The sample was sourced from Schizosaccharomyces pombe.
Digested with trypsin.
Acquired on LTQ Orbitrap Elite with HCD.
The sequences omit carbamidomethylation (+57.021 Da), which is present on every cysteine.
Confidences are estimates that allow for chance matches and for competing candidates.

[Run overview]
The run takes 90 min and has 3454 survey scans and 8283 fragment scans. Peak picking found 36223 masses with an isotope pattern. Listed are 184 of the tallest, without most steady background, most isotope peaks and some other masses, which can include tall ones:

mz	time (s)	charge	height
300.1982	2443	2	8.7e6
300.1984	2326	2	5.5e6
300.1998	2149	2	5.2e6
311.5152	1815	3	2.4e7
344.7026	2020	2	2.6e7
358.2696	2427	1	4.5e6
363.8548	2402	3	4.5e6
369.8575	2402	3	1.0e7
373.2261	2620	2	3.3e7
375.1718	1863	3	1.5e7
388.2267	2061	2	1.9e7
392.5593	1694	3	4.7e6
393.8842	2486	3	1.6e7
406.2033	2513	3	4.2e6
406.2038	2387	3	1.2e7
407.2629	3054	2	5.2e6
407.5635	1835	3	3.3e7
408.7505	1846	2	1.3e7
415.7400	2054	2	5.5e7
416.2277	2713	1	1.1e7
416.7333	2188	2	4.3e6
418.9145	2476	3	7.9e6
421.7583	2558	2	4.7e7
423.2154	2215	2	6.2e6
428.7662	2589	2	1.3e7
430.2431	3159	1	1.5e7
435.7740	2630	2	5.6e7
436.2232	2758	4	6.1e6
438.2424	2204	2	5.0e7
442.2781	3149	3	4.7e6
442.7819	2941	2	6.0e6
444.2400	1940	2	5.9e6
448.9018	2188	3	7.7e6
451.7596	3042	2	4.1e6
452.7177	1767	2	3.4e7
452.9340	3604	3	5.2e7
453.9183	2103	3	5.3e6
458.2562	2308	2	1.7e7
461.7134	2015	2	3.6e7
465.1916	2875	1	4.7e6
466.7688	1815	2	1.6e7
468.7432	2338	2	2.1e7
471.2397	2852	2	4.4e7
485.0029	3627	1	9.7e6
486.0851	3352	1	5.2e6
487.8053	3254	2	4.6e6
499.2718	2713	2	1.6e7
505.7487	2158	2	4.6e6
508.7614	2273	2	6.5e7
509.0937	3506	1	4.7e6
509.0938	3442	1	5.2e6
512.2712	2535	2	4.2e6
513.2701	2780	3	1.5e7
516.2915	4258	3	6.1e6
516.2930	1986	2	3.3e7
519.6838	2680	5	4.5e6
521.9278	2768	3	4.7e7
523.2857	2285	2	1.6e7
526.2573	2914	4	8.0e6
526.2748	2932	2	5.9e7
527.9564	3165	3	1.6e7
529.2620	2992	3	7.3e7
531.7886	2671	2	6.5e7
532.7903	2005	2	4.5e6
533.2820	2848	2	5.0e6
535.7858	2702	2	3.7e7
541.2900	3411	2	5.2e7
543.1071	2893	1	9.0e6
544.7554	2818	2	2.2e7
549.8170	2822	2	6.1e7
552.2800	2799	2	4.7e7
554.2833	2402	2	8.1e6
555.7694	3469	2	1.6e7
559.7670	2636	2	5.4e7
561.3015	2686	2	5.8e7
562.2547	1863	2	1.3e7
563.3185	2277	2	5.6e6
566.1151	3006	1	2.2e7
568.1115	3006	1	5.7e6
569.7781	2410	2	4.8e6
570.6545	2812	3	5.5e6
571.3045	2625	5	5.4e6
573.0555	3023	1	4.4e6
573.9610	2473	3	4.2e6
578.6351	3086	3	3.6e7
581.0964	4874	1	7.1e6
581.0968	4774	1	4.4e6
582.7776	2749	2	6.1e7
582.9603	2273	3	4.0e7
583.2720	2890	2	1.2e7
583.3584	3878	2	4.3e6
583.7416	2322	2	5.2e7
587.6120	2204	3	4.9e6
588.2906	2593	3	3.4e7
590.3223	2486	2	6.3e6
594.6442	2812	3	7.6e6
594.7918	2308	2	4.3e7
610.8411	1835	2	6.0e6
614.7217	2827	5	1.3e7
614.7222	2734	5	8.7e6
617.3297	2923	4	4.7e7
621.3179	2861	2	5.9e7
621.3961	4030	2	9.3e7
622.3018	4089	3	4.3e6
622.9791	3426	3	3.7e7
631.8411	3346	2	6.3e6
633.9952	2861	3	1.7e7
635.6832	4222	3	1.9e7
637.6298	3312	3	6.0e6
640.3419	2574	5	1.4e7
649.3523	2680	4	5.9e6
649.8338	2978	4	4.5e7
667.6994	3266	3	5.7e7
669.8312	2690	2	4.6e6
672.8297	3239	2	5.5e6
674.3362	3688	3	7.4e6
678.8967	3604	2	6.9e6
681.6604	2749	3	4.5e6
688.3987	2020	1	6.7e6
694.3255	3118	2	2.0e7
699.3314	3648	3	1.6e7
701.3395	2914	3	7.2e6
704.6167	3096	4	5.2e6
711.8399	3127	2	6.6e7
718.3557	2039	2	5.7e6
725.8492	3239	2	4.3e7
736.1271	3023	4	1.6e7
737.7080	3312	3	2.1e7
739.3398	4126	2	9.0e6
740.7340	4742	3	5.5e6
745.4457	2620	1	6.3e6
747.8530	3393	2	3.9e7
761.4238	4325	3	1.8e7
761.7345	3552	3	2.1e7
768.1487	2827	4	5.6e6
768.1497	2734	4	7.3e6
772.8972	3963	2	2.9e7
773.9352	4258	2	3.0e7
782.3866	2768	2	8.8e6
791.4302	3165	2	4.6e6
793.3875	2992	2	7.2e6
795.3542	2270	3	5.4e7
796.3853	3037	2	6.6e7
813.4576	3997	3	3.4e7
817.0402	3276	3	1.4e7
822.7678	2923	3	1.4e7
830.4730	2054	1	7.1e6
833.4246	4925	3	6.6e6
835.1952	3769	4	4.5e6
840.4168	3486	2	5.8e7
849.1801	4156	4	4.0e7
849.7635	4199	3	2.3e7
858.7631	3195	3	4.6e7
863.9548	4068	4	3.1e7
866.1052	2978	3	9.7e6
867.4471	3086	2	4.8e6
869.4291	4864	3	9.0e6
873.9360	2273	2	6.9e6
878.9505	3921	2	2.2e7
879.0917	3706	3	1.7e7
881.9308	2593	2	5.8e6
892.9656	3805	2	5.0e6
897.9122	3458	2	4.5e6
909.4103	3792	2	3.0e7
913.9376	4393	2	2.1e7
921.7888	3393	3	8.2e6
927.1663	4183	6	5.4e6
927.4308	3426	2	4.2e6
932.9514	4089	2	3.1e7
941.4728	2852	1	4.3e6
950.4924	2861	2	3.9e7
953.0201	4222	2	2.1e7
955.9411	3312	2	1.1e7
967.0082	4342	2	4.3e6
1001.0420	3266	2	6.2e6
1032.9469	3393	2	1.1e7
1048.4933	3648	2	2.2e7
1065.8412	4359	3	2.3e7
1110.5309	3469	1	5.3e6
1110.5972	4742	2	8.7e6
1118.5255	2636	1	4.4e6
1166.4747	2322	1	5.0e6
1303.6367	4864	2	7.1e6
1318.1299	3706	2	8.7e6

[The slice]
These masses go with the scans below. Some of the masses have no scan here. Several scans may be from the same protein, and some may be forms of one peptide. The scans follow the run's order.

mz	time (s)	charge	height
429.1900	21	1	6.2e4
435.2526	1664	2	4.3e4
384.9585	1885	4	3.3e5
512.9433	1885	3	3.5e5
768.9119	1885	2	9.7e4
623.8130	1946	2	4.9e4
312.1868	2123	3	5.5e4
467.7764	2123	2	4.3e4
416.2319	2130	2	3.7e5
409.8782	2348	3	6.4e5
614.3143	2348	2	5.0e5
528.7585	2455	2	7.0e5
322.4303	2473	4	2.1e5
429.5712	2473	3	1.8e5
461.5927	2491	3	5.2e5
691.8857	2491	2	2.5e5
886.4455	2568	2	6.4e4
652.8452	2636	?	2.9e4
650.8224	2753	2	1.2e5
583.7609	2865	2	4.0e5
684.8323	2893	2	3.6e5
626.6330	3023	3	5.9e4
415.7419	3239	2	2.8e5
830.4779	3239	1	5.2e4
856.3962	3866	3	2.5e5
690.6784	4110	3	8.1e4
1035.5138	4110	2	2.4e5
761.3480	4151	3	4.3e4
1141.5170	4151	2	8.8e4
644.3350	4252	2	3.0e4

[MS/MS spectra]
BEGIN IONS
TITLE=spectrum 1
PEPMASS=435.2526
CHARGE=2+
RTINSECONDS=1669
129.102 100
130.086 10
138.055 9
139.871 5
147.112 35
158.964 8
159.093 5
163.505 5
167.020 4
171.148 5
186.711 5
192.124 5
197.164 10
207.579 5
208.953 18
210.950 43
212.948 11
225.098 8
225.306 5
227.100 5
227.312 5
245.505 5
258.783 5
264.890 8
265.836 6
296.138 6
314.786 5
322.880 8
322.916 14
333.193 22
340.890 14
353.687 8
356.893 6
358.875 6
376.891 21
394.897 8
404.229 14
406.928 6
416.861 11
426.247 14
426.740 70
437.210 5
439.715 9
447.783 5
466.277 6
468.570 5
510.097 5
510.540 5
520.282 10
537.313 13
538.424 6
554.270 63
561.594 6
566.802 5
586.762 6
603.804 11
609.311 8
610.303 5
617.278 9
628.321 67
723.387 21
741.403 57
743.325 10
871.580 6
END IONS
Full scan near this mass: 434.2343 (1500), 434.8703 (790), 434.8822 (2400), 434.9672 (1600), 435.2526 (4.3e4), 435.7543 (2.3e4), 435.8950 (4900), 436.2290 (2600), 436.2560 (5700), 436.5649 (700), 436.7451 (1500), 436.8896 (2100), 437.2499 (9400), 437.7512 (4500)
Proposed peptide: KISHAWK
ID confidence: confident
Protein: Pre-mRNA-splicing factor cdc5 (cdc5, P39964)
Peaks accounted for: 129.10 y1-H2O, 130.09 y1-NH3, 147.11 y1, 159.09 imm(W), 296.14 int SHA, 333.19 y2, 353.69 b6-NH3++, 404.23 y3, 426.25 precursor-H2O++, 426.74 precursor-NH3++, 466.28 b4, 520.28 b5-NH3, 537.31 b5, 610.30 y5-H2O, 628.32 y5, 723.39 b6, 741.40 y6

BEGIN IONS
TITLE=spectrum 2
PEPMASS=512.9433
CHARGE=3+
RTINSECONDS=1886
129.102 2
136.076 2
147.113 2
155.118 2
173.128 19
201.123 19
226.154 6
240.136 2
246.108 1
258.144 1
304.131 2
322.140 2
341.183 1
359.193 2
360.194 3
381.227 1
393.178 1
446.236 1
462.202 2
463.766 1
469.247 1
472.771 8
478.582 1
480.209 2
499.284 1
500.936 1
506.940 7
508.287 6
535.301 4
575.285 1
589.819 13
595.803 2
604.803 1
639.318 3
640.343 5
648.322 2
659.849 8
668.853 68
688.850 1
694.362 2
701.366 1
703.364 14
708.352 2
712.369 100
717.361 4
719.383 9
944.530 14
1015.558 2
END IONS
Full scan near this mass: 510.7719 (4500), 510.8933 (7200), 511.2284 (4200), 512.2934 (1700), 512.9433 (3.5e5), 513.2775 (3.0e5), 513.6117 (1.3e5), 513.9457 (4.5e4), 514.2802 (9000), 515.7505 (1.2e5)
Proposed peptide: LSGTYAPKPSPGPHK
ID confidence: confident
Protein: Small ribosomal subunit protein eS4B (rps402, Q9USW5) (or a close relative)
Peaks accounted for: 129.10 y1-H2O, 136.08 imm(Y), 147.11 y1, 173.13 a2, 201.12 b2, 226.15 int PK, 240.14 b3-H2O, 246.11 int SGT, 258.14 b3, 304.13 int GTY-H2O, 322.14 int GTY, 341.18 b4-H2O, 359.19 b4, 360.19 y7++, 381.23 y3, 393.18 int GTYA, 446.24 y13+++, 463.77 y9-H2O++, 472.77 y9++, 499.28 y10-H2O++, 506.94 precursor-H2O+++, 508.29 y10++, 535.30 y5, 575.29 b6-H2O, 589.82 y11++, 640.34 y12++, 659.85 y13-H2O++, 668.85 y13++, 701.37 y7-H2O, 703.36 y14-H2O++, 712.37 y14++, 719.38 y7, 944.53 y9

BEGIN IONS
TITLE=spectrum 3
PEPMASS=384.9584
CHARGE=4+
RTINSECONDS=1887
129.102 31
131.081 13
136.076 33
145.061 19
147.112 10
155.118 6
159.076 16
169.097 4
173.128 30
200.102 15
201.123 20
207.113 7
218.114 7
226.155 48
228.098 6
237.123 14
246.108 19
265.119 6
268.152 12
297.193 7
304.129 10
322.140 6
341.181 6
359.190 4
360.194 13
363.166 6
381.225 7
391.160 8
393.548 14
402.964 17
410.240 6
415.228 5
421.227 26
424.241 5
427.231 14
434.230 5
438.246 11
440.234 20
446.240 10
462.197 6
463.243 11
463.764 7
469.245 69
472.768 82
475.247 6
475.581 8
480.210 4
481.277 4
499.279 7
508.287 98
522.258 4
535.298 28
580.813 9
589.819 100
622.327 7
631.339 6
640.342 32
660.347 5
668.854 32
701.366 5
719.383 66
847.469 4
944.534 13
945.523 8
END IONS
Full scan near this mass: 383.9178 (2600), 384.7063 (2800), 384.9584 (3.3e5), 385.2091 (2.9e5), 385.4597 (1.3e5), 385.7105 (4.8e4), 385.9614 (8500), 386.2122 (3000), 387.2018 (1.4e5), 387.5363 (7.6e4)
The same neutral mass as scan 2, in a different charge state and at about the same time. Recurring here: scan 2's y7++, y9, y9++, y10++, y11++, y12++, y13++ and y13+++.
Proposed peptide: LSGTYAPKPSPGPHK
ID confidence: confident
Protein: Small ribosomal subunit protein eS4B (rps402, Q9USW5) (or a close relative)
Peaks accounted for: 129.10 y1-H2O, 131.08 int GT-CO, 136.08 imm(Y), 145.06 int SG, 147.11 y1, 159.08 int GT, 169.10 int AP, 173.13 a2, 201.12 b2, 226.16 int PK, 228.10 int SGT-H2O, 237.12 int TY-CO, 246.11 int SGT, 265.12 int TY, 268.15 y5++, 297.19 int APK, 304.13 int GTY-H2O, 322.14 int GTY, 341.18 b4-H2O, 359.19 b4, 360.19 y7++, 381.23 y3, 393.55 y11+++, 410.24 int PKPS, 424.24 y8++, 427.23 y12+++, 438.25 y4, 446.24 y13+++, 463.76 y9-H2O++, 472.77 y9++, 475.25 y14+++, 475.58 y14+++ isotope, 499.28 y10-H2O++, 508.29 y10++, 522.26 b5, 535.30 y5, 580.81 y11-H2O++, 589.82 y11++, 622.33 y6, 631.34 y12-H2O++, 640.34 y12++, 660.35 y13-NH3++, 668.85 y13++, 701.37 y7-H2O, 719.38 y7, 847.47 y8, 944.53 y9

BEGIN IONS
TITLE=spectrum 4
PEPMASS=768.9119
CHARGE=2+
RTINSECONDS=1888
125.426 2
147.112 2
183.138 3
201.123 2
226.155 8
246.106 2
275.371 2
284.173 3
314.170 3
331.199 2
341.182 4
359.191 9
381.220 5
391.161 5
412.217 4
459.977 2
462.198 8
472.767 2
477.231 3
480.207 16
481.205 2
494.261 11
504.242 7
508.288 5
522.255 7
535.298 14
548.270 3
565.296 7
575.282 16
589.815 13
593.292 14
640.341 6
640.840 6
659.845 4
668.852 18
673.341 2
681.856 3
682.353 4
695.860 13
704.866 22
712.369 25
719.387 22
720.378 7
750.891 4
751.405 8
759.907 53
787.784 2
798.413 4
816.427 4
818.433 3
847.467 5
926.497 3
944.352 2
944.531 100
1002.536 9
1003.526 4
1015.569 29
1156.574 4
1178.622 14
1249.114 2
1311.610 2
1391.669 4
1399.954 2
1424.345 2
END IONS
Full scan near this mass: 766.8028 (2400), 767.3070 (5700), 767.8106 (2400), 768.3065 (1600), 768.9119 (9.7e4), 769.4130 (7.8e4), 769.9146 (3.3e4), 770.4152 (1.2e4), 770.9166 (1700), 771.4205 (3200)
The same neutral mass as scan 2, at another charge and at about the same time. Recurring here: that scan's y7, y9, y9++, y10++, y11++, y12++, y13++ and y14++.
Proposed peptide: LSGTYAPKPSPGPHK
ID confidence: confident
Protein: Small ribosomal subunit protein eS4B (rps402, Q9USW5) (or a close relative)
Peaks accounted for: 147.11 y1, 201.12 b2, 226.16 int PK, 246.11 int SGT, 284.17 y2, 331.20 a4, 341.18 b4-H2O, 359.19 b4, 381.22 y3, 472.77 y9++, 494.26 a5, 504.24 b5-H2O, 508.29 y10++, 522.26 b5, 535.30 y5, 565.30 a6, 575.28 b6-H2O, 589.82 y11++, 593.29 b6, 640.34 y12++, 640.84 y12++ isotope, 659.85 y13-H2O++, 668.85 y13++, 695.86 b14++, 712.37 y14++, 719.39 y7, 759.91 precursor-H2O++, 818.43 b8, 847.47 y8, 944.53 y9, 1002.54 b10, 1015.57 y10, 1178.62 y11

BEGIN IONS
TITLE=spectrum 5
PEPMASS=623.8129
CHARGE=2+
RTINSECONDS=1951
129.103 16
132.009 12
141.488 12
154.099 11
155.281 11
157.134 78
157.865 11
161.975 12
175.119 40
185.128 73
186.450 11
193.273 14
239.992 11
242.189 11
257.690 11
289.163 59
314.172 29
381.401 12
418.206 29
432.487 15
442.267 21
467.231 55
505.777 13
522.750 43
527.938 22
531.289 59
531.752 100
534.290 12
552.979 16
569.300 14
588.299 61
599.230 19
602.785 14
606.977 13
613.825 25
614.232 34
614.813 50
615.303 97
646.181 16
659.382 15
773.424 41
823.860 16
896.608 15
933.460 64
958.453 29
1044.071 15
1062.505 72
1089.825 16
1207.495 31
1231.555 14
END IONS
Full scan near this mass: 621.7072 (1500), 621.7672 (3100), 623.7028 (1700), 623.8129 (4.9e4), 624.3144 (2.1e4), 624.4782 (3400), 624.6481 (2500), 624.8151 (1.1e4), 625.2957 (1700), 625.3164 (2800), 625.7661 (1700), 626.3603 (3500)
Proposed peptide: ALECNKLENR
ID confidence: confident
Protein: Pre-mRNA-splicing factor cdc5 (cdc5, P39964)
Peaks accounted for: 157.13 a2, 175.12 y1, 185.13 b2, 289.16 y2, 314.17 b3, 418.21 y3, 467.23 y7++, 522.75 y8-H2O++, 531.29 y4, 531.75 y8++, 588.30 y9++, 614.81 precursor-H2O++, 615.30 precursor-NH3++, 659.38 y5, 773.42 y6, 933.46 y7, 958.45 b8, 1062.51 y8

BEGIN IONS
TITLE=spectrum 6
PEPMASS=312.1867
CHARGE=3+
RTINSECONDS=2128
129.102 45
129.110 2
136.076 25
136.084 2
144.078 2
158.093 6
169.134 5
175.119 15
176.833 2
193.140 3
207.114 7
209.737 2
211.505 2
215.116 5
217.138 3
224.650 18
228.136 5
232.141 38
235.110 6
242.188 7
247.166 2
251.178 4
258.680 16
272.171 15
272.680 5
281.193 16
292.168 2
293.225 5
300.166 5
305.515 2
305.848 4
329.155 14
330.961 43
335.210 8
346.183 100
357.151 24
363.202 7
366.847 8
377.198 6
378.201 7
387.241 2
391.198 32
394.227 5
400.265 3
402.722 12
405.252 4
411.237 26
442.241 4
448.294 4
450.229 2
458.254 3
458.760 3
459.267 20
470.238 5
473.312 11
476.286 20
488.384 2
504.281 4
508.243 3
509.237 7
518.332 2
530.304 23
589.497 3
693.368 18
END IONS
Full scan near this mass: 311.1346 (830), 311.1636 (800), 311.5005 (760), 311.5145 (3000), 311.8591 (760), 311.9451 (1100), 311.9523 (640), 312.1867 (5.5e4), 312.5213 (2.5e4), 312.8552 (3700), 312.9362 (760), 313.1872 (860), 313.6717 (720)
Proposed peptide: LKYALNGR
ID confidence: confident
Protein: Small ribosomal subunit protein eS4B (rps402, Q9USW5) (or a close relative)
Peaks accounted for: 136.08 imm(Y), 158.09 y1-NH3, 175.12 y1, 207.11 int YA-CO, 215.12 y2-NH3, 228.14 int LN, 232.14 y2, 235.11 int YA, 242.19 b2, 292.17 int KY, 329.16 y3-NH3, 346.18 y3, 363.20 int KYA, 387.24 b3-H2O, 402.72 y7-NH3++, 405.25 b3, 411.24 y7++, 442.24 y4-NH3, 448.29 a4, 459.27 y4, 476.29 b4, 530.30 y5, 693.37 y6

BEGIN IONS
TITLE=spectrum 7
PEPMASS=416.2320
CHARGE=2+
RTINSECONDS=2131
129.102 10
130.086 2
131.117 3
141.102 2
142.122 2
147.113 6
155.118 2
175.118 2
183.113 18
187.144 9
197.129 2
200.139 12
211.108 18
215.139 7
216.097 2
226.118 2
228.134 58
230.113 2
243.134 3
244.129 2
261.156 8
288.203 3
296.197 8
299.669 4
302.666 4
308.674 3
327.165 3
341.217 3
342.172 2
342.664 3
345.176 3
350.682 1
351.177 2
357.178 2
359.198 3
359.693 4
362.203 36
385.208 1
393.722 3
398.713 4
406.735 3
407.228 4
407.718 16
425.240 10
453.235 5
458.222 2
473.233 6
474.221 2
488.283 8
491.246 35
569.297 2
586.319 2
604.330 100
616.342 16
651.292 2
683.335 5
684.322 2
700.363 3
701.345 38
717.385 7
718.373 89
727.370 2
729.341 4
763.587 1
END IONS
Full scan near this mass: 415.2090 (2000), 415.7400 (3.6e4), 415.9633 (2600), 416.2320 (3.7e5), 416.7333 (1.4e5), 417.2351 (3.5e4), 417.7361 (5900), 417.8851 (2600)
Proposed peptide: LNLETNK
ID confidence: confident
Protein: Small ribosomal subunit protein eS4B (rps402, Q9USW5) (or a close relative)
Peaks accounted for: 129.10 y1-H2O, 130.09 y1-NH3, 147.11 y1, 200.14 a2, 211.11 b2-NH3, 215.14 int LE-CO, 216.10 int TN, 228.13 b2, 243.13 int LE, 244.13 y2-NH3, 261.16 y2, 302.67 y5++, 341.22 b3, 345.18 y3-NH3, 350.68 y6-H2O++, 351.18 y6-NH3++, 357.18 int NLE, 359.69 y6++, 362.20 y3, 407.23 precursor-H2O++, 407.72 precursor-NH3++, 453.24 b4-NH3, 458.22 int NLET, 473.23 y4-H2O, 474.22 y4-NH3, 491.25 y4, 586.32 y5-H2O, 604.33 y5, 700.36 y6-H2O, 701.35 y6-NH3, 718.37 y6

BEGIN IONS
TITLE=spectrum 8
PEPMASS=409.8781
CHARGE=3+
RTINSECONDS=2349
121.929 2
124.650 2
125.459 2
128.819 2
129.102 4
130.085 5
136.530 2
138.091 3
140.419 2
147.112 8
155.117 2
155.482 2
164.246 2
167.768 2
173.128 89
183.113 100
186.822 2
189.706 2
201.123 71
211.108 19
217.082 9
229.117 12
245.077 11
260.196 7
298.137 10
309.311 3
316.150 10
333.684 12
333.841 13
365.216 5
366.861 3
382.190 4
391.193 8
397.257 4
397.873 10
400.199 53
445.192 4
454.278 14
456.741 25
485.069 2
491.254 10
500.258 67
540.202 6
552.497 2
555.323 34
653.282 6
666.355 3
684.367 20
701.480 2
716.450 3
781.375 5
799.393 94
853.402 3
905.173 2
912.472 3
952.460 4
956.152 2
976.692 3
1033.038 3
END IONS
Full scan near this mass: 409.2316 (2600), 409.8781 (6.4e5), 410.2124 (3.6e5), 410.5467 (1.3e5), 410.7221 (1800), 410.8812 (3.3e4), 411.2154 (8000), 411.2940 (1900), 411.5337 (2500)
Proposed peptide: EVSLDETGHIK
ID confidence: confident
Protein: Small ribosomal subunit protein uS7B (rps502, Q9P3T6)
Peaks accounted for: 129.10 y1-H2O, 130.09 y1-NH3, 147.11 y1, 201.12 a2, 211.11 b2-H2O, 217.08 int DE-CO, 229.12 b2, 245.08 int DE, 260.20 y2, 298.14 b3-H2O, 316.15 b3, 333.68 y6-H2O++, 333.84 y9+++, 366.86 y10+++, 391.19 y7-H2O++, 397.26 y3, 400.20 y7++, 445.19 int SLDE, 454.28 y4, 456.74 y8++, 491.25 y9-H2O++, 500.26 y9++, 555.32 y5, 666.36 y6-H2O, 684.37 y6, 781.38 y7-H2O, 799.39 y7, 912.47 y8

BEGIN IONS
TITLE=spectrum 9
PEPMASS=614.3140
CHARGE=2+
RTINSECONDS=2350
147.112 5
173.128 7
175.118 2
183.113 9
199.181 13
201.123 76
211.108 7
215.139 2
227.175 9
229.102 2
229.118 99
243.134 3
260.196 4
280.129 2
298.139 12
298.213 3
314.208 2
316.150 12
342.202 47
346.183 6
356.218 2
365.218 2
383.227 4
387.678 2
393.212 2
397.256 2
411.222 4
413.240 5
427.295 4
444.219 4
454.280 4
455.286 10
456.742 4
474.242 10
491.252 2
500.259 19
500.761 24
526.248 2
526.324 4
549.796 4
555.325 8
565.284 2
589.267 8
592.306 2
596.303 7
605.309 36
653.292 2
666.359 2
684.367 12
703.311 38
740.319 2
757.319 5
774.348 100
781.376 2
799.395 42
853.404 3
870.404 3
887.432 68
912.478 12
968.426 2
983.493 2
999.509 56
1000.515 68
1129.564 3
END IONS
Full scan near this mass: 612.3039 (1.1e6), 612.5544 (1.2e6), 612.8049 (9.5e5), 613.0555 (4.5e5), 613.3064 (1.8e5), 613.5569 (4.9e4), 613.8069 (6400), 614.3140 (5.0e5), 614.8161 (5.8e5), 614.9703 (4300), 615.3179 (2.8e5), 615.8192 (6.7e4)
Same neutral mass as scan 8, at another charge and at about the same time. The peaks in common include that scan's y3, y4, y5, y6, y7, y8, y8++ and y9++.
Proposed peptide: EVSLDETGHIK
ID confidence: confident
Protein: Small ribosomal subunit protein uS7B (rps502, Q9P3T6)
Peaks accounted for: 147.11 y1, 201.12 a2, 211.11 b2-H2O, 229.12 b2, 260.20 y2, 298.14 b3-H2O, 316.15 b3, 397.26 y3, 411.22 b4-H2O, 454.28 y4, 456.74 y8++, 491.25 y9-H2O++, 500.26 y9++, 526.25 b5-H2O, 549.80 y10++, 555.33 y5, 605.31 precursor-H2O++, 666.36 y6-H2O, 684.37 y6, 774.35 b7, 781.38 y7-H2O, 799.40 y7, 912.48 y8, 968.43 b9, 999.51 y9
Further peaks fit a co-eluting peptide: VEIIANDQGNR (2+, m/z 614.82): 175.12 y1, 342.20 b3, 346.18 y3, 455.29 b4, 474.24 y4, 526.32 b5, 589.27 y5, 703.31 y6, 887.43 y8, 1000.52 y9, 1129.56 y10

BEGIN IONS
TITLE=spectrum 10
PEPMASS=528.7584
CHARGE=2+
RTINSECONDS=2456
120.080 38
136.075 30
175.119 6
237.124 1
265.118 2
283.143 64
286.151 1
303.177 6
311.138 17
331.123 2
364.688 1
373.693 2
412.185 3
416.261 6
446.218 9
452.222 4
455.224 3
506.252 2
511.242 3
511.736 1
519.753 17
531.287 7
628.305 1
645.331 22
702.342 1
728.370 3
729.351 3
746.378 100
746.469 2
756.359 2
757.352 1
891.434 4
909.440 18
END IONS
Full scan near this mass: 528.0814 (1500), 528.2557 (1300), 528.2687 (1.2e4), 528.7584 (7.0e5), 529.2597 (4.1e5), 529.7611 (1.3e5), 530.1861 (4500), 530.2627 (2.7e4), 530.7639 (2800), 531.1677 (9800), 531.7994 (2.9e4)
Proposed peptide: FYTNDIQR
ID confidence: confident
Protein: Pre-mRNA-splicing factor cdc5 (cdc5, P39964)
Peaks accounted for: 120.08 imm(F), 136.08 imm(Y), 175.12 y1, 237.12 int YT-CO, 265.12 int YT, 283.14 a2, 286.15 y2-NH3, 303.18 y2, 311.14 b2, 331.12 int TND, 364.69 y6-H2O++, 373.69 y6++, 412.19 b3, 416.26 y3, 446.22 y7-H2O++, 455.22 y7++, 519.75 precursor-H2O++, 531.29 y4, 628.31 y5-NH3, 645.33 y5, 728.37 y6-H2O, 729.35 y6-NH3, 746.38 y6, 891.43 y7-H2O, 909.44 y7

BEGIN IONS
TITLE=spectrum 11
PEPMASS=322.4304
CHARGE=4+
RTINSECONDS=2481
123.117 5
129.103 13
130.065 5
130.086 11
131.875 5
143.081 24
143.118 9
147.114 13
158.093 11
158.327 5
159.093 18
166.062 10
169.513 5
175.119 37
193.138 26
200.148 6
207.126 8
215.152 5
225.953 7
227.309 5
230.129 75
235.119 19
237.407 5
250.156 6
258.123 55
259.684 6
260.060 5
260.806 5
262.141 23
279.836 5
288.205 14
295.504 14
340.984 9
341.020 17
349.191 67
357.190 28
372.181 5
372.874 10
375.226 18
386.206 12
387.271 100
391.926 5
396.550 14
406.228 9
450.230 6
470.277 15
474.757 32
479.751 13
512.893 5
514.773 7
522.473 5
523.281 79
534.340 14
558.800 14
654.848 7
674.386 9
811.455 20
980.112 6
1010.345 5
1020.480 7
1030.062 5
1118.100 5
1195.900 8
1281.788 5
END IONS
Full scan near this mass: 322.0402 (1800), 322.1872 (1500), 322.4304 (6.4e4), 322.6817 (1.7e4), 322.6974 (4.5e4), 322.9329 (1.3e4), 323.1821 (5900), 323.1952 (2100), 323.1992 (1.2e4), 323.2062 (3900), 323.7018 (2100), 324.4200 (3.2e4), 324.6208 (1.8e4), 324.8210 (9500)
Proposed peptide: VAAPHHWLLDK
ID confidence: confident
Protein: Small ribosomal subunit protein eS4B (rps402, Q9USW5) (or a close relative)
Peaks accounted for: 129.10 y1-H2O, 130.09 y1-NH3, 143.12 a2, 147.11 y1, 159.09 imm(W), 262.14 y2, 349.19 y8+++, 372.18 int PHH, 372.87 y9+++, 375.23 y3, 396.55 y10+++, 406.23 y6++, 474.76 y7++, 514.77 y8-NH3++, 523.28 y8++, 558.80 y9++, 674.39 y5, 811.46 y6

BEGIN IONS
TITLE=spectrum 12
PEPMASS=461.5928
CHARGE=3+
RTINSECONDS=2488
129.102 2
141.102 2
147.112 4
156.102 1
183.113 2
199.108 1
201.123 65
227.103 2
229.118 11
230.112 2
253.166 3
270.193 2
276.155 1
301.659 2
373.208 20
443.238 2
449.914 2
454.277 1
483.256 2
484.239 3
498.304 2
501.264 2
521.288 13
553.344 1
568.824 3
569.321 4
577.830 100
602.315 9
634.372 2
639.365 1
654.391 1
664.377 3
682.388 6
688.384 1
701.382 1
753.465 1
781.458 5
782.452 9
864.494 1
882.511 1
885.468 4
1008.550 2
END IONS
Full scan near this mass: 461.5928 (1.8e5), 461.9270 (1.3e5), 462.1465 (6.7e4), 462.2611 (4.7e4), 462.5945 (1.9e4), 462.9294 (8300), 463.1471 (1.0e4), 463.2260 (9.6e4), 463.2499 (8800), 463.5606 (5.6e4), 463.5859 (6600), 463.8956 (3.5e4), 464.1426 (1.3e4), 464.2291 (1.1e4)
Proposed peptide: DLIRPSVTQPEK
ID confidence: confident
Protein: Pre-mRNA-splicing factor cdc5 (cdc5, P39964)
Peaks accounted for: 129.10 y1-H2O, 147.11 y1, 199.11 int PE-CO, 201.12 a2, 227.10 int PE, 229.12 b2, 230.11 int TQ, 270.19 int IR, 276.16 y2, 301.66 y5++, 373.21 y3, 443.24 y8++, 454.28 int IRPS, 483.26 y4-H2O, 484.24 y4-NH3, 498.30 b4, 501.26 y4, 521.29 y9++, 568.82 y10-H2O++, 569.32 y10-NH3++, 577.83 y10++, 602.32 y5, 634.37 y11++, 654.39 a6, 664.38 b6-H2O, 682.39 b6, 701.38 y6, 753.47 a7, 781.46 b7, 864.49 b8-H2O, 882.51 b8, 885.47 y8

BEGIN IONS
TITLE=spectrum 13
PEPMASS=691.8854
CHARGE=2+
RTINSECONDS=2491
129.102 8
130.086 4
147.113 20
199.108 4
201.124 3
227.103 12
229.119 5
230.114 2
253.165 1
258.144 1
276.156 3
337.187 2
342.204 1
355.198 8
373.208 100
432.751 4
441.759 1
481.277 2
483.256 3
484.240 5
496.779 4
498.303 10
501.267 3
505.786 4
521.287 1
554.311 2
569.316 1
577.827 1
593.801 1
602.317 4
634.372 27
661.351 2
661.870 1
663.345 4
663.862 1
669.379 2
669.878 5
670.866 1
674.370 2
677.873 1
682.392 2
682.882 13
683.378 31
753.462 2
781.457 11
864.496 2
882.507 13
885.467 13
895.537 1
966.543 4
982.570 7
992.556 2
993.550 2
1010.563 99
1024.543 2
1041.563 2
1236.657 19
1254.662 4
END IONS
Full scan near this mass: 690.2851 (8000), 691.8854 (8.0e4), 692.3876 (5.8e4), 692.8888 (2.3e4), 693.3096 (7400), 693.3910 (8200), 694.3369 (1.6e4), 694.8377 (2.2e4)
The same neutral mass as scan 12, in a different charge state and at about the same time. Shared peaks include scan 12's y2, y3, y4, y5, y8, y9++, y10++ and y11++.
Proposed peptide: DLIRPSVTQPEK
ID confidence: confident
Protein: Pre-mRNA-splicing factor cdc5 (cdc5, P39964)
Peaks accounted for: 129.10 y1-H2O, 130.09 y1-NH3, 147.11 y1, 199.11 int PE-CO, 201.12 a2, 227.10 int PE, 229.12 b2, 230.11 int TQ, 258.14 y2-H2O, 276.16 y2, 342.20 b3, 355.20 y3-H2O, 373.21 y3, 432.75 b8-H2O++, 441.76 b8++, 481.28 b4-NH3, 483.26 y4-H2O, 484.24 y4-NH3, 496.78 b9-H2O++, 498.30 b4, 501.27 y4, 505.79 b9++, 521.29 y9++, 554.31 b10++, 569.32 y10-NH3++, 577.83 y10++, 602.32 y5, 634.37 y11++, 682.39 b6, 682.88 precursor-H2O++, 683.38 precursor-NH3++, 753.46 a7, 781.46 b7, 864.50 b8-H2O, 882.51 b8, 885.47 y8, 982.57 a9, 992.56 b9-H2O, 1010.56 b9, 1024.54 y9-NH3, 1041.56 y9, 1236.66 b11

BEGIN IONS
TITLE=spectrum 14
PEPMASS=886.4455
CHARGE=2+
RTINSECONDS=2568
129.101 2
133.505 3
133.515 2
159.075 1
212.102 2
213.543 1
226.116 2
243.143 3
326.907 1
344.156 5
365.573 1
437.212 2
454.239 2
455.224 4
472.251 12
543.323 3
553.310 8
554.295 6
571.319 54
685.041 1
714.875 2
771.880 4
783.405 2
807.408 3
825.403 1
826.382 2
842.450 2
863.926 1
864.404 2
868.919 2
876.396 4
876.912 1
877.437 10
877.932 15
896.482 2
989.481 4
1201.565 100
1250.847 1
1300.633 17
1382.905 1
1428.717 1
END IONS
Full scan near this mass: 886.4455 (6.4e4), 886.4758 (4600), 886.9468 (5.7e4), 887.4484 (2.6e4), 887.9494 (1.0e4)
Proposed peptide: GTANKVPDLSNEEIER
ID confidence: probable
Protein: Pre-mRNA-splicing factor cdc5 (cdc5, P39964)
Peaks accounted for: 159.08 b2, 212.10 b3-H2O, 243.14 int NK, 344.16 b4, 454.24 b5-H2O, 455.22 b5-NH3, 472.25 b5, 543.32 a6, 553.31 b6-H2O, 554.30 b6-NH3, 571.32 b6, 714.88 y12++, 771.88 y13++, 783.41 b8, 807.41 y14++, 876.40 y7, 877.44 precursor-H2O++, 877.93 precursor-NH3++, 896.48 b9, 989.48 y8, 1201.57 y10, 1300.63 y11, 1428.72 y12

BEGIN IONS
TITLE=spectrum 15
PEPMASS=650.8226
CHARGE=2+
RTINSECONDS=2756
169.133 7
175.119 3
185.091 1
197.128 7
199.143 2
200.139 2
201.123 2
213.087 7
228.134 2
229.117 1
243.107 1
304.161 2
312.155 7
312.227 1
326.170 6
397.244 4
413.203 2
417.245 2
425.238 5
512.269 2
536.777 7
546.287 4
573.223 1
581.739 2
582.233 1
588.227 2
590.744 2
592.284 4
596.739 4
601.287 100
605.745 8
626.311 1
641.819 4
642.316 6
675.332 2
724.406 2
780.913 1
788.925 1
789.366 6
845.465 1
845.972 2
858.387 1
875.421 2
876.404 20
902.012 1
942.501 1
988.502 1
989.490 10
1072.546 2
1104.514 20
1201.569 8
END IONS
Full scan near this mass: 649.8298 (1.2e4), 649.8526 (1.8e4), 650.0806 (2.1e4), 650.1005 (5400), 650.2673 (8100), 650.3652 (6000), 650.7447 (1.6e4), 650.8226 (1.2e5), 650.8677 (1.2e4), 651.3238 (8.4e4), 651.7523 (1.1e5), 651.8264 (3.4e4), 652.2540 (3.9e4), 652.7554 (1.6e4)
Relative to scan 14, the neutral mass is about 471.25 Da lighter. The peaks in common include that scan's y7, y8 and y10. Shifted by that mass: scan 14's b8 to 312.16 (b3 here), b9 to 425.24 (b4 here).
Proposed peptide: VPDLSNEEIER
ID confidence: confident
Protein: Pre-mRNA-splicing factor cdc5 (cdc5, P39964)
Peaks accounted for: 169.13 a2, 175.12 y1, 185.09 int PD-CO, 197.13 b2, 201.12 int LS, 213.09 int PD, 229.12 int DL, 304.16 y2, 312.16 b3, 326.17 int PDL, 397.24 a4, 413.20 int PDLS, 417.25 y3, 425.24 b4, 512.27 b5, 546.29 y4, 592.28 y10-H2O++, 601.29 y10++, 626.31 b6, 641.82 precursor-H2O++, 642.32 precursor-H2O++ isotope, 675.33 y5, 789.37 y6, 858.39 y7-H2O, 876.40 y7, 989.49 y8, 1104.51 y9, 1201.57 y10

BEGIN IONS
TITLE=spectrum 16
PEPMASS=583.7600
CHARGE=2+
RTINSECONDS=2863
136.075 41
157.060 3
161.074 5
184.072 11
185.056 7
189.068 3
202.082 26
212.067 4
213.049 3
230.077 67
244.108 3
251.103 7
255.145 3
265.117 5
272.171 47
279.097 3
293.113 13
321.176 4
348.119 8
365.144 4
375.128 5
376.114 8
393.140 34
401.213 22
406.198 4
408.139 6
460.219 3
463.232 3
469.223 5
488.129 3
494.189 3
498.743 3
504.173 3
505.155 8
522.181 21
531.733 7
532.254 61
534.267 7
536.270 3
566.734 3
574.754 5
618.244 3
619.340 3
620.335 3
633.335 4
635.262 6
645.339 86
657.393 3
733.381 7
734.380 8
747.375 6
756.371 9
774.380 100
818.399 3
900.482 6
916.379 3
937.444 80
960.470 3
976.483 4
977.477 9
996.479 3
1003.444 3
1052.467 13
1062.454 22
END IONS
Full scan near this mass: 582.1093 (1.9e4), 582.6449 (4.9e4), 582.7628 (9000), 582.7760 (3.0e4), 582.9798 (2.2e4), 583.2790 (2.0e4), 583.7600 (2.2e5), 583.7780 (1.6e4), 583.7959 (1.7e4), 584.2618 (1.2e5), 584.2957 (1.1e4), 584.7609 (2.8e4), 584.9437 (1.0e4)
Proposed peptide: NDYELMEPR
ID confidence: confident
Protein: Pre-mRNA-splicing factor cdc5 (cdc5, P39964)
Peaks accounted for: 136.08 imm(Y), 202.08 a2, 212.07 b2-H2O, 213.05 b2-NH3, 230.08 b2, 251.10 int DY-CO, 255.15 y2-NH3, 265.12 int YE-CO, 272.17 y2, 279.10 int DY, 293.11 int YE, 365.14 a3, 375.13 b3-H2O, 376.11 b3-NH3, 393.14 b3, 401.21 y3, 406.20 int YEL, 408.14 int DYE, 460.22 y7-H2O++, 469.22 y7++, 494.19 a4, 504.17 b4-H2O, 505.16 b4-NH3, 522.18 b4, 532.25 y4, 574.75 precursor-H2O++, 618.24 b5-NH3, 635.26 b5, 645.34 y5, 756.37 y6-H2O, 774.38 y6, 937.44 y7, 1052.47 y8

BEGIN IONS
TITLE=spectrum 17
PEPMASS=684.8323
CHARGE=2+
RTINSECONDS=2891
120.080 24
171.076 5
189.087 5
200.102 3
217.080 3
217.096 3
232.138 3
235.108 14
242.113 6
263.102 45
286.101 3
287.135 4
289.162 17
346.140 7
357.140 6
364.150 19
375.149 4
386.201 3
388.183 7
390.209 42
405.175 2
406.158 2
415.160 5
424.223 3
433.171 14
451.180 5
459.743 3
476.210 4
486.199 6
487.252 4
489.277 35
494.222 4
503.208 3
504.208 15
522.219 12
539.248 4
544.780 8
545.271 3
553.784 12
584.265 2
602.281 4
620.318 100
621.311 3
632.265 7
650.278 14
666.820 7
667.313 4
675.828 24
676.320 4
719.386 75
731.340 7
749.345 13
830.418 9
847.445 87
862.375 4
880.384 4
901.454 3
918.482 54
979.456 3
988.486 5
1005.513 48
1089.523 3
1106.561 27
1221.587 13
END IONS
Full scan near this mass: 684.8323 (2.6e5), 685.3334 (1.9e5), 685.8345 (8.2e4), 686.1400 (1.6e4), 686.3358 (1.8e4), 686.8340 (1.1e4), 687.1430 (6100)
Proposed peptide: FDTSAQVMVTGGR
ID confidence: confident
Protein: Small ribosomal subunit protein eS4B (rps402, Q9USW5) (or a close relative)
Peaks accounted for: 120.08 imm(F), 171.08 int TS-H2O, 189.09 int TS, 200.10 int AQ, 217.08 int DT, 232.14 y2, 235.11 a2, 263.10 b2, 287.14 int SAQ, 289.16 y3, 346.14 b3-H2O, 364.15 b3, 375.15 int DTSA, 386.20 int SAQV, 388.18 int TSAQ, 390.21 y4, 424.22 y8++, 433.17 b4-H2O, 451.18 b4, 459.74 y9++, 489.28 y5, 494.22 a5, 504.21 b5-H2O, 522.22 b5, 544.78 y11-H2O++, 545.27 y11-NH3++, 553.78 y11++, 620.32 y6, 632.27 b6-H2O, 650.28 b6, 675.83 precursor-H2O++, 676.32 precursor-NH3++, 719.39 y7, 731.34 b7-H2O, 749.35 b7, 830.42 y8-NH3, 847.45 y8, 862.38 b8-H2O, 880.38 b8, 901.45 y9-NH3, 918.48 y9, 979.46 b9, 988.49 y10-NH3, 1005.51 y10, 1106.56 y11, 1221.59 y12

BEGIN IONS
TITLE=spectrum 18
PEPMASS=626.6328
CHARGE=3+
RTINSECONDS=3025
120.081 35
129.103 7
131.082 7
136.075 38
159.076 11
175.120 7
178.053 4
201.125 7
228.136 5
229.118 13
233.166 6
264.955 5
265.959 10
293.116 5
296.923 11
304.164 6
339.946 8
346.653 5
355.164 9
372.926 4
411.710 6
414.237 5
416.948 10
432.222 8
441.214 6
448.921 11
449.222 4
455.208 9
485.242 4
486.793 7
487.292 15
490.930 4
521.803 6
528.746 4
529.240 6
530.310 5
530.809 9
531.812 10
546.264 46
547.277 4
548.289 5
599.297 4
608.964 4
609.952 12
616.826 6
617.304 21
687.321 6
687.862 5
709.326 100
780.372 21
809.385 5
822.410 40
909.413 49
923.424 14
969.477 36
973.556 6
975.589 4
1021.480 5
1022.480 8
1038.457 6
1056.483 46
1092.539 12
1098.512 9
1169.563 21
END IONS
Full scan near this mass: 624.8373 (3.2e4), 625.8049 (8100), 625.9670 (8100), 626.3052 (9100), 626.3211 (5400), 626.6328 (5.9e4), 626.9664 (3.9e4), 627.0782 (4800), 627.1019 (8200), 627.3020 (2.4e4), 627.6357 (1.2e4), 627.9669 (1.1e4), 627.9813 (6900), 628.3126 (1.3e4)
Proposed peptide: KNLTCYEFLYNQER
ID confidence: confident
Protein: Pre-mRNA-splicing factor cdc5 (cdc5, P39964)
Peaks accounted for: 120.08 imm(F), 136.08 imm(Y), 175.12 y1, 228.14 int NL, 293.12 int YE, 304.16 y2, 346.65 y5-NH3++, 355.16 y5++, 411.71 y6++, 432.22 y3, 455.21 b7++, 485.24 y7++, 528.75 b8++, 529.24 y4-NH3, 546.26 y4, 599.30 b5-H2O, 617.30 b5, 709.33 y5, 780.37 b6, 809.39 y12-H2O++, 822.41 y6, 909.41 b7, 969.48 y7, 1038.46 b8-H2O, 1056.48 b8, 1098.51 y8, 1169.56 b9

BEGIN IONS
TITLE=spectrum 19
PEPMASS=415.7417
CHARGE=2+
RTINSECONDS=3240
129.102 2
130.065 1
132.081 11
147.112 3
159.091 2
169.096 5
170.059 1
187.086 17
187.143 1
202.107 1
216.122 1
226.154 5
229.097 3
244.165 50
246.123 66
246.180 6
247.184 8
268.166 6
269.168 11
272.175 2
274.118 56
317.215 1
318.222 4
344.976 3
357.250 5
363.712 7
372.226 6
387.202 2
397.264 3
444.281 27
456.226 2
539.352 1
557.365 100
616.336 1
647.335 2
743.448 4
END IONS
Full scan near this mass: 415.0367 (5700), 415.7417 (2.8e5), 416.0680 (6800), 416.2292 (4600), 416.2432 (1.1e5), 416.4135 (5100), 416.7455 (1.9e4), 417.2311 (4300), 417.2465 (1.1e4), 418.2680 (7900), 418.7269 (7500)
Proposed peptide: SWISLPK
ID confidence: confident
Protein: Small ribosomal subunit protein eS4B (rps402, Q9USW5) (or a close relative)
Peaks accounted for: 129.10 y1-H2O, 147.11 y1, 159.09 imm(W), 226.15 y2-H2O, 244.17 y2, 246.12 a2, 274.12 b2, 357.25 y3, 363.71 y6-NH3++, 372.23 y6++, 387.20 b3, 444.28 y4, 456.23 b4-H2O, 539.35 y5-H2O, 557.37 y5, 743.45 y6

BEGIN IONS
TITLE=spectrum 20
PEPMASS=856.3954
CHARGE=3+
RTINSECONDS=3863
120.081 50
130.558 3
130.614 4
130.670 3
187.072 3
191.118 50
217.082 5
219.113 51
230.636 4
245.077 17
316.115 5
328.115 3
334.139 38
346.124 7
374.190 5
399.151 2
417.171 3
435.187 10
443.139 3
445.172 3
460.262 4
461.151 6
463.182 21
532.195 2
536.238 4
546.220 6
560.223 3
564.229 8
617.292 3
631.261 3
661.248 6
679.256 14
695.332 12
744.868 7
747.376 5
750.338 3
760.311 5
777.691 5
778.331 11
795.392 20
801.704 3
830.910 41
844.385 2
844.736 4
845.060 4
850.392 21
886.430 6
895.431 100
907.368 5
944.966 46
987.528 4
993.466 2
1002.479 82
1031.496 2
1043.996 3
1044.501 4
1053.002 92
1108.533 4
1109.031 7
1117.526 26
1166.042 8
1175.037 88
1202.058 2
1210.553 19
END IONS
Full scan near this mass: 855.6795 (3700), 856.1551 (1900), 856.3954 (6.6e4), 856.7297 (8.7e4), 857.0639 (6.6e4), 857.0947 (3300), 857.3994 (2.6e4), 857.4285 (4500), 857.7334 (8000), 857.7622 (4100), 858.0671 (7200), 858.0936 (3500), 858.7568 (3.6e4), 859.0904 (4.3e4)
Proposed peptide: FADETDVEATVGVLEEDATDRER
ID confidence: confident
Protein: Pre-mRNA-splicing factor cdc5 (cdc5, P39964)
Peaks accounted for: 120.08 imm(F), 187.07 int AD, 191.12 a2, 217.08 int TD, 219.11 b2, 230.64 y3++, 245.08 int DE, 316.12 int ADE, 328.12 int DET-H2O, 334.14 b3, 346.12 int DET, 374.19 y6++, 435.19 a4, 445.17 b4-H2O, 460.26 y3, 461.15 int DETD, 463.18 b4, 536.24 a5, 546.22 b5-H2O, 564.23 b5, 617.29 y10++, 661.25 b6-H2O, 679.26 b6, 695.33 y12++, 744.87 y13++, 747.38 y6, 760.31 b7-H2O, 778.33 b7, 795.39 y14++, 830.91 y15++, 844.39 y7-H2O, 850.39 precursor-H2O+++, 886.43 y16-H2O++, 895.43 y16++, 907.37 b8, 944.97 y17++, 993.47 y18-H2O++, 1002.48 y18++, 1044.00 y19-H2O++, 1044.50 y19-H2O++ isotope, 1053.00 y19++, 1117.53 y20++, 1166.04 y21-H2O++, 1175.04 y21++, 1210.55 y22++

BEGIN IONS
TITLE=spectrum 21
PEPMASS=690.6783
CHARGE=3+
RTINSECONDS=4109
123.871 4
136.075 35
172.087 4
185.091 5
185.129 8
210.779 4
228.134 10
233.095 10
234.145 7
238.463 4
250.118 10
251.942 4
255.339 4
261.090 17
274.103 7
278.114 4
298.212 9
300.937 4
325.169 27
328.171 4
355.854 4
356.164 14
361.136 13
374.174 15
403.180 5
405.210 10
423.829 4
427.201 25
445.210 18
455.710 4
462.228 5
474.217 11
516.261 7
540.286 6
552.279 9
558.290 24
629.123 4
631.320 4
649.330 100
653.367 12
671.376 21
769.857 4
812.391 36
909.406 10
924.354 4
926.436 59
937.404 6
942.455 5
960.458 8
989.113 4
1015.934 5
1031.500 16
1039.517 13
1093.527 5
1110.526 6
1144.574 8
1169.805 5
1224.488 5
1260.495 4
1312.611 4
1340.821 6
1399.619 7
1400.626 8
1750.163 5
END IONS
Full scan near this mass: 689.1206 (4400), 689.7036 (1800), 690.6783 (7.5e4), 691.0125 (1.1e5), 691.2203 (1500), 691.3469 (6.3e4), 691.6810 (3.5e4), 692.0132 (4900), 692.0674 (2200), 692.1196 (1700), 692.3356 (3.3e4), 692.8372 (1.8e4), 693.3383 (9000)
Proposed peptide: EMIALISSDAINYPFGNSK
ID confidence: confident
Protein: Pre-mRNA-splicing factor cdc5 (cdc5, P39964)
Peaks accounted for: 136.08 imm(Y), 185.13 int IA, 228.13 int IN, 233.10 a2, 234.15 y2, 250.12 int NY-CO, 261.09 b2, 274.10 int SDA, 278.11 int NY, 298.21 int IAL, 325.17 y6++, 356.16 b3-H2O, 361.14 int SSDA, 374.17 b3, 403.18 int ISSD, 405.21 y4, 427.20 b4-H2O, 445.21 b4, 540.29 b5-H2O, 552.28 y5, 558.29 b5, 631.32 y6-H2O, 649.33 y6, 653.37 b6-H2O, 671.38 b6, 812.39 y7, 909.41 y8-NH3, 926.44 y8, 942.46 b9-H2O, 960.46 b9, 1031.50 b10, 1039.52 y9, 1093.53 y10-NH3, 1144.57 b11, 1312.61 y12

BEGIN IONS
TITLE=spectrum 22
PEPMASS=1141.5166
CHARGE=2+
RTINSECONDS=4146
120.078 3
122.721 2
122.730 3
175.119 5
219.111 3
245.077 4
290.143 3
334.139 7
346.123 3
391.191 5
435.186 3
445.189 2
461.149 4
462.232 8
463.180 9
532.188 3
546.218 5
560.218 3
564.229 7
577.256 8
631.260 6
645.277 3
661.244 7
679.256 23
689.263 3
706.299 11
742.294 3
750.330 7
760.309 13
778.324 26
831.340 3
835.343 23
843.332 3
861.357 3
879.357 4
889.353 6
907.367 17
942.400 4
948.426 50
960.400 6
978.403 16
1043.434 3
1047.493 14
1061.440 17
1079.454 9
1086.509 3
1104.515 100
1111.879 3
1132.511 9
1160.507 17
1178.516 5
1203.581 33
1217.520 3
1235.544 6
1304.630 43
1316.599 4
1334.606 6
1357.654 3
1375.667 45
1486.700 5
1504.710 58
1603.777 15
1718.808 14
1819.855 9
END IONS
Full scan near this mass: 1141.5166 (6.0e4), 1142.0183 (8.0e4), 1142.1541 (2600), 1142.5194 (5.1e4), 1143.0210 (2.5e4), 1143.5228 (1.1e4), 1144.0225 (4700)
Relative to scan 20, the neutral mass is about 285.15 Da lighter. Shared peaks include scan 20's b2, b3, b4, b5, b6, b7 and b8. Moved by the same mass: that scan's y3 to 175.12 (y1 here), y6 to 462.23 (y4 here).
Proposed peptide: FADETDVEATVGVLEEDATDR
ID confidence: confident
Protein: Pre-mRNA-splicing factor cdc5 (cdc5, P39964)
Peaks accounted for: 120.08 imm(F), 175.12 y1, 219.11 b2, 245.08 int DE, 290.14 y2, 334.14 b3, 346.12 int DET, 391.19 y3, 435.19 a4, 445.19 int ETDV, 461.15 int DETD, 462.23 y4, 463.18 b4, 546.22 b5-H2O, 564.23 b5, 577.26 y5, 661.24 b6-H2O, 679.26 b6, 706.30 y6, 750.33 a7, 760.31 b7-H2O, 778.32 b7, 835.34 y7, 889.35 b8-H2O, 907.37 b8, 948.43 y8, 960.40 b9-H2O, 978.40 b9, 1047.49 y9, 1061.44 b10-H2O, 1079.45 b10, 1086.51 y10-H2O, 1104.52 y10, 1132.51 precursor-H2O++, 1160.51 b11-H2O, 1178.52 b11, 1203.58 y11, 1217.52 b12-H2O, 1235.54 b12, 1304.63 y12, 1316.60 b13-H2O, 1334.61 b13, 1357.65 y13-H2O, 1375.67 y13, 1486.70 y14-H2O, 1504.71 y14, 1603.78 y15, 1718.81 y16, 1819.86 y17

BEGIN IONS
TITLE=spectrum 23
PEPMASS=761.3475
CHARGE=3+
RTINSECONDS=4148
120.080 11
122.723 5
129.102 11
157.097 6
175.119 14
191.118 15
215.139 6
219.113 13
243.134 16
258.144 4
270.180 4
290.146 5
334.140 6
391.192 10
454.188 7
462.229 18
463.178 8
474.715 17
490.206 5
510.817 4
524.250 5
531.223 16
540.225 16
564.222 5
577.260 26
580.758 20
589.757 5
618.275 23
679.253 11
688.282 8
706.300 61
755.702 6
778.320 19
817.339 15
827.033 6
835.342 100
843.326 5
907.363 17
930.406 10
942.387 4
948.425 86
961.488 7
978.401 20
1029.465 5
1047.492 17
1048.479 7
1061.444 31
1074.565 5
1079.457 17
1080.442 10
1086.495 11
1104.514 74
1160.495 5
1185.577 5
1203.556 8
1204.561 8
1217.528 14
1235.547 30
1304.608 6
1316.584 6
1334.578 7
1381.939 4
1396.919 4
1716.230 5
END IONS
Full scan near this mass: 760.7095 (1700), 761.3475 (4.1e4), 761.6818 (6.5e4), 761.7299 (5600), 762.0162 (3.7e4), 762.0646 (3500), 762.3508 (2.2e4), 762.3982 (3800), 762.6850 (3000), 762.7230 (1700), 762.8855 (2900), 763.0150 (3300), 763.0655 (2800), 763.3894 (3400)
The same neutral mass as scan 22, in a different charge state and at about the same time. Shared peaks include scan 22's y4, y5, y6, y7, y8, y9, y10 and y12.
Proposed peptide: FADETDVEATVGVLEEDATDR
ID confidence: confident
Protein: Pre-mRNA-splicing factor cdc5 (cdc5, P39964)
Peaks accounted for: 120.08 imm(F), 129.10 int VG-CO, 157.10 int VG, 175.12 y1, 191.12 a2, 215.14 int LE-CO, 219.11 b2, 243.13 int LE, 258.14 int TVG, 270.18 int GVL, 290.15 y2, 334.14 b3, 391.19 y3, 462.23 y4, 463.18 b4, 474.72 y8++, 524.25 y9++, 564.22 b5, 577.26 y5, 679.25 b6, 688.28 y6-H2O, 706.30 y6, 778.32 b7, 817.34 y7-H2O, 835.34 y7, 907.36 b8, 930.41 y8-H2O, 948.43 y8, 978.40 b9, 1029.47 y9-H2O, 1047.49 y9, 1061.44 b10-H2O, 1079.46 b10, 1086.50 y10-H2O, 1104.51 y10, 1160.50 b11-H2O, 1185.58 y11-H2O, 1217.53 b12-H2O, 1235.55 b12, 1304.61 y12, 1316.58 b13-H2O

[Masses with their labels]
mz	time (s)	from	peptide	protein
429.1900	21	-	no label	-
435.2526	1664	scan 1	KISHAWK	cdc5
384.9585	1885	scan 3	LSGTYAPKPSPGPHK	rps402 (or a close relative)
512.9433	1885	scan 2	LSGTYAPKPSPGPHK	rps402 (or a close relative)
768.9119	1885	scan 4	LSGTYAPKPSPGPHK	rps402 (or a close relative)
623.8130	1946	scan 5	ALECNKLENR	cdc5
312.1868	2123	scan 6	LKYALNGR	rps402 (or a close relative)
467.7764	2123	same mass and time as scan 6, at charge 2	LKYALNGR	rps402 (or a close relative)
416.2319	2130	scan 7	LNLETNK	rps402 (or a close relative)
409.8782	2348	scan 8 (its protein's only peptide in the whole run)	EVSLDETGHIK	rps502 (rests on one peptide)
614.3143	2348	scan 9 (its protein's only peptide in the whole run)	EVSLDETGHIK	rps502 (rests on one peptide)
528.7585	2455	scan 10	FYTNDIQR	cdc5
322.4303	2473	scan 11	VAAPHHWLLDK	rps402 (or a close relative)
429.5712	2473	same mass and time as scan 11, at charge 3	VAAPHHWLLDK	rps402 (or a close relative)
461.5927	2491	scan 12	DLIRPSVTQPEK	cdc5
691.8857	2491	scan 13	DLIRPSVTQPEK	cdc5
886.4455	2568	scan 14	GTANKVPDLSNEEIER	cdc5
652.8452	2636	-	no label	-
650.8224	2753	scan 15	VPDLSNEEIER	cdc5
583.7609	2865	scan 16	NDYELMEPR	cdc5
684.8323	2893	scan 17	FDTSAQVMVTGGR	rps402 (or a close relative)
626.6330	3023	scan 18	KNLTCYEFLYNQER	cdc5
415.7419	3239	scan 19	SWISLPK	rps402 (or a close relative)
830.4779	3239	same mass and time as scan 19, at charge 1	SWISLPK	rps402 (or a close relative)
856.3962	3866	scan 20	FADETDVEATVGVLEEDATDRER	cdc5
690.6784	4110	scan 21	EMIALISSDAINYPFGNSK	cdc5
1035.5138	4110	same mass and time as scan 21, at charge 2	EMIALISSDAINYPFGNSK	cdc5
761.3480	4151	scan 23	FADETDVEATVGVLEEDATDR	cdc5
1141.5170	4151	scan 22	FADETDVEATVGVLEEDATDR	cdc5
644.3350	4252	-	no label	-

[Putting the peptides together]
- Scans 1, 5, 10, 12, 13, 14, 15, 16, 18, 20, 21, 22 and 23: 11 peptides of Pre-mRNA-splicing factor cdc5 (cdc5, P39964). These scans cover residues 479-510, 534-545, 563-581, 584-599, 656-663, 669-678, 696-702 and 709-722 of its 757 residues.
- Scans 2, 3, 4, 6, 7, 11, 17 and 19: 6 peptides of Small ribosomal subunit protein eS4B (rps402, Q9USW5). These scans cover residues 12-37, 52-59, 162-168, 175-187 and 234-240 of its 262 residues. Each could also come from a close relative.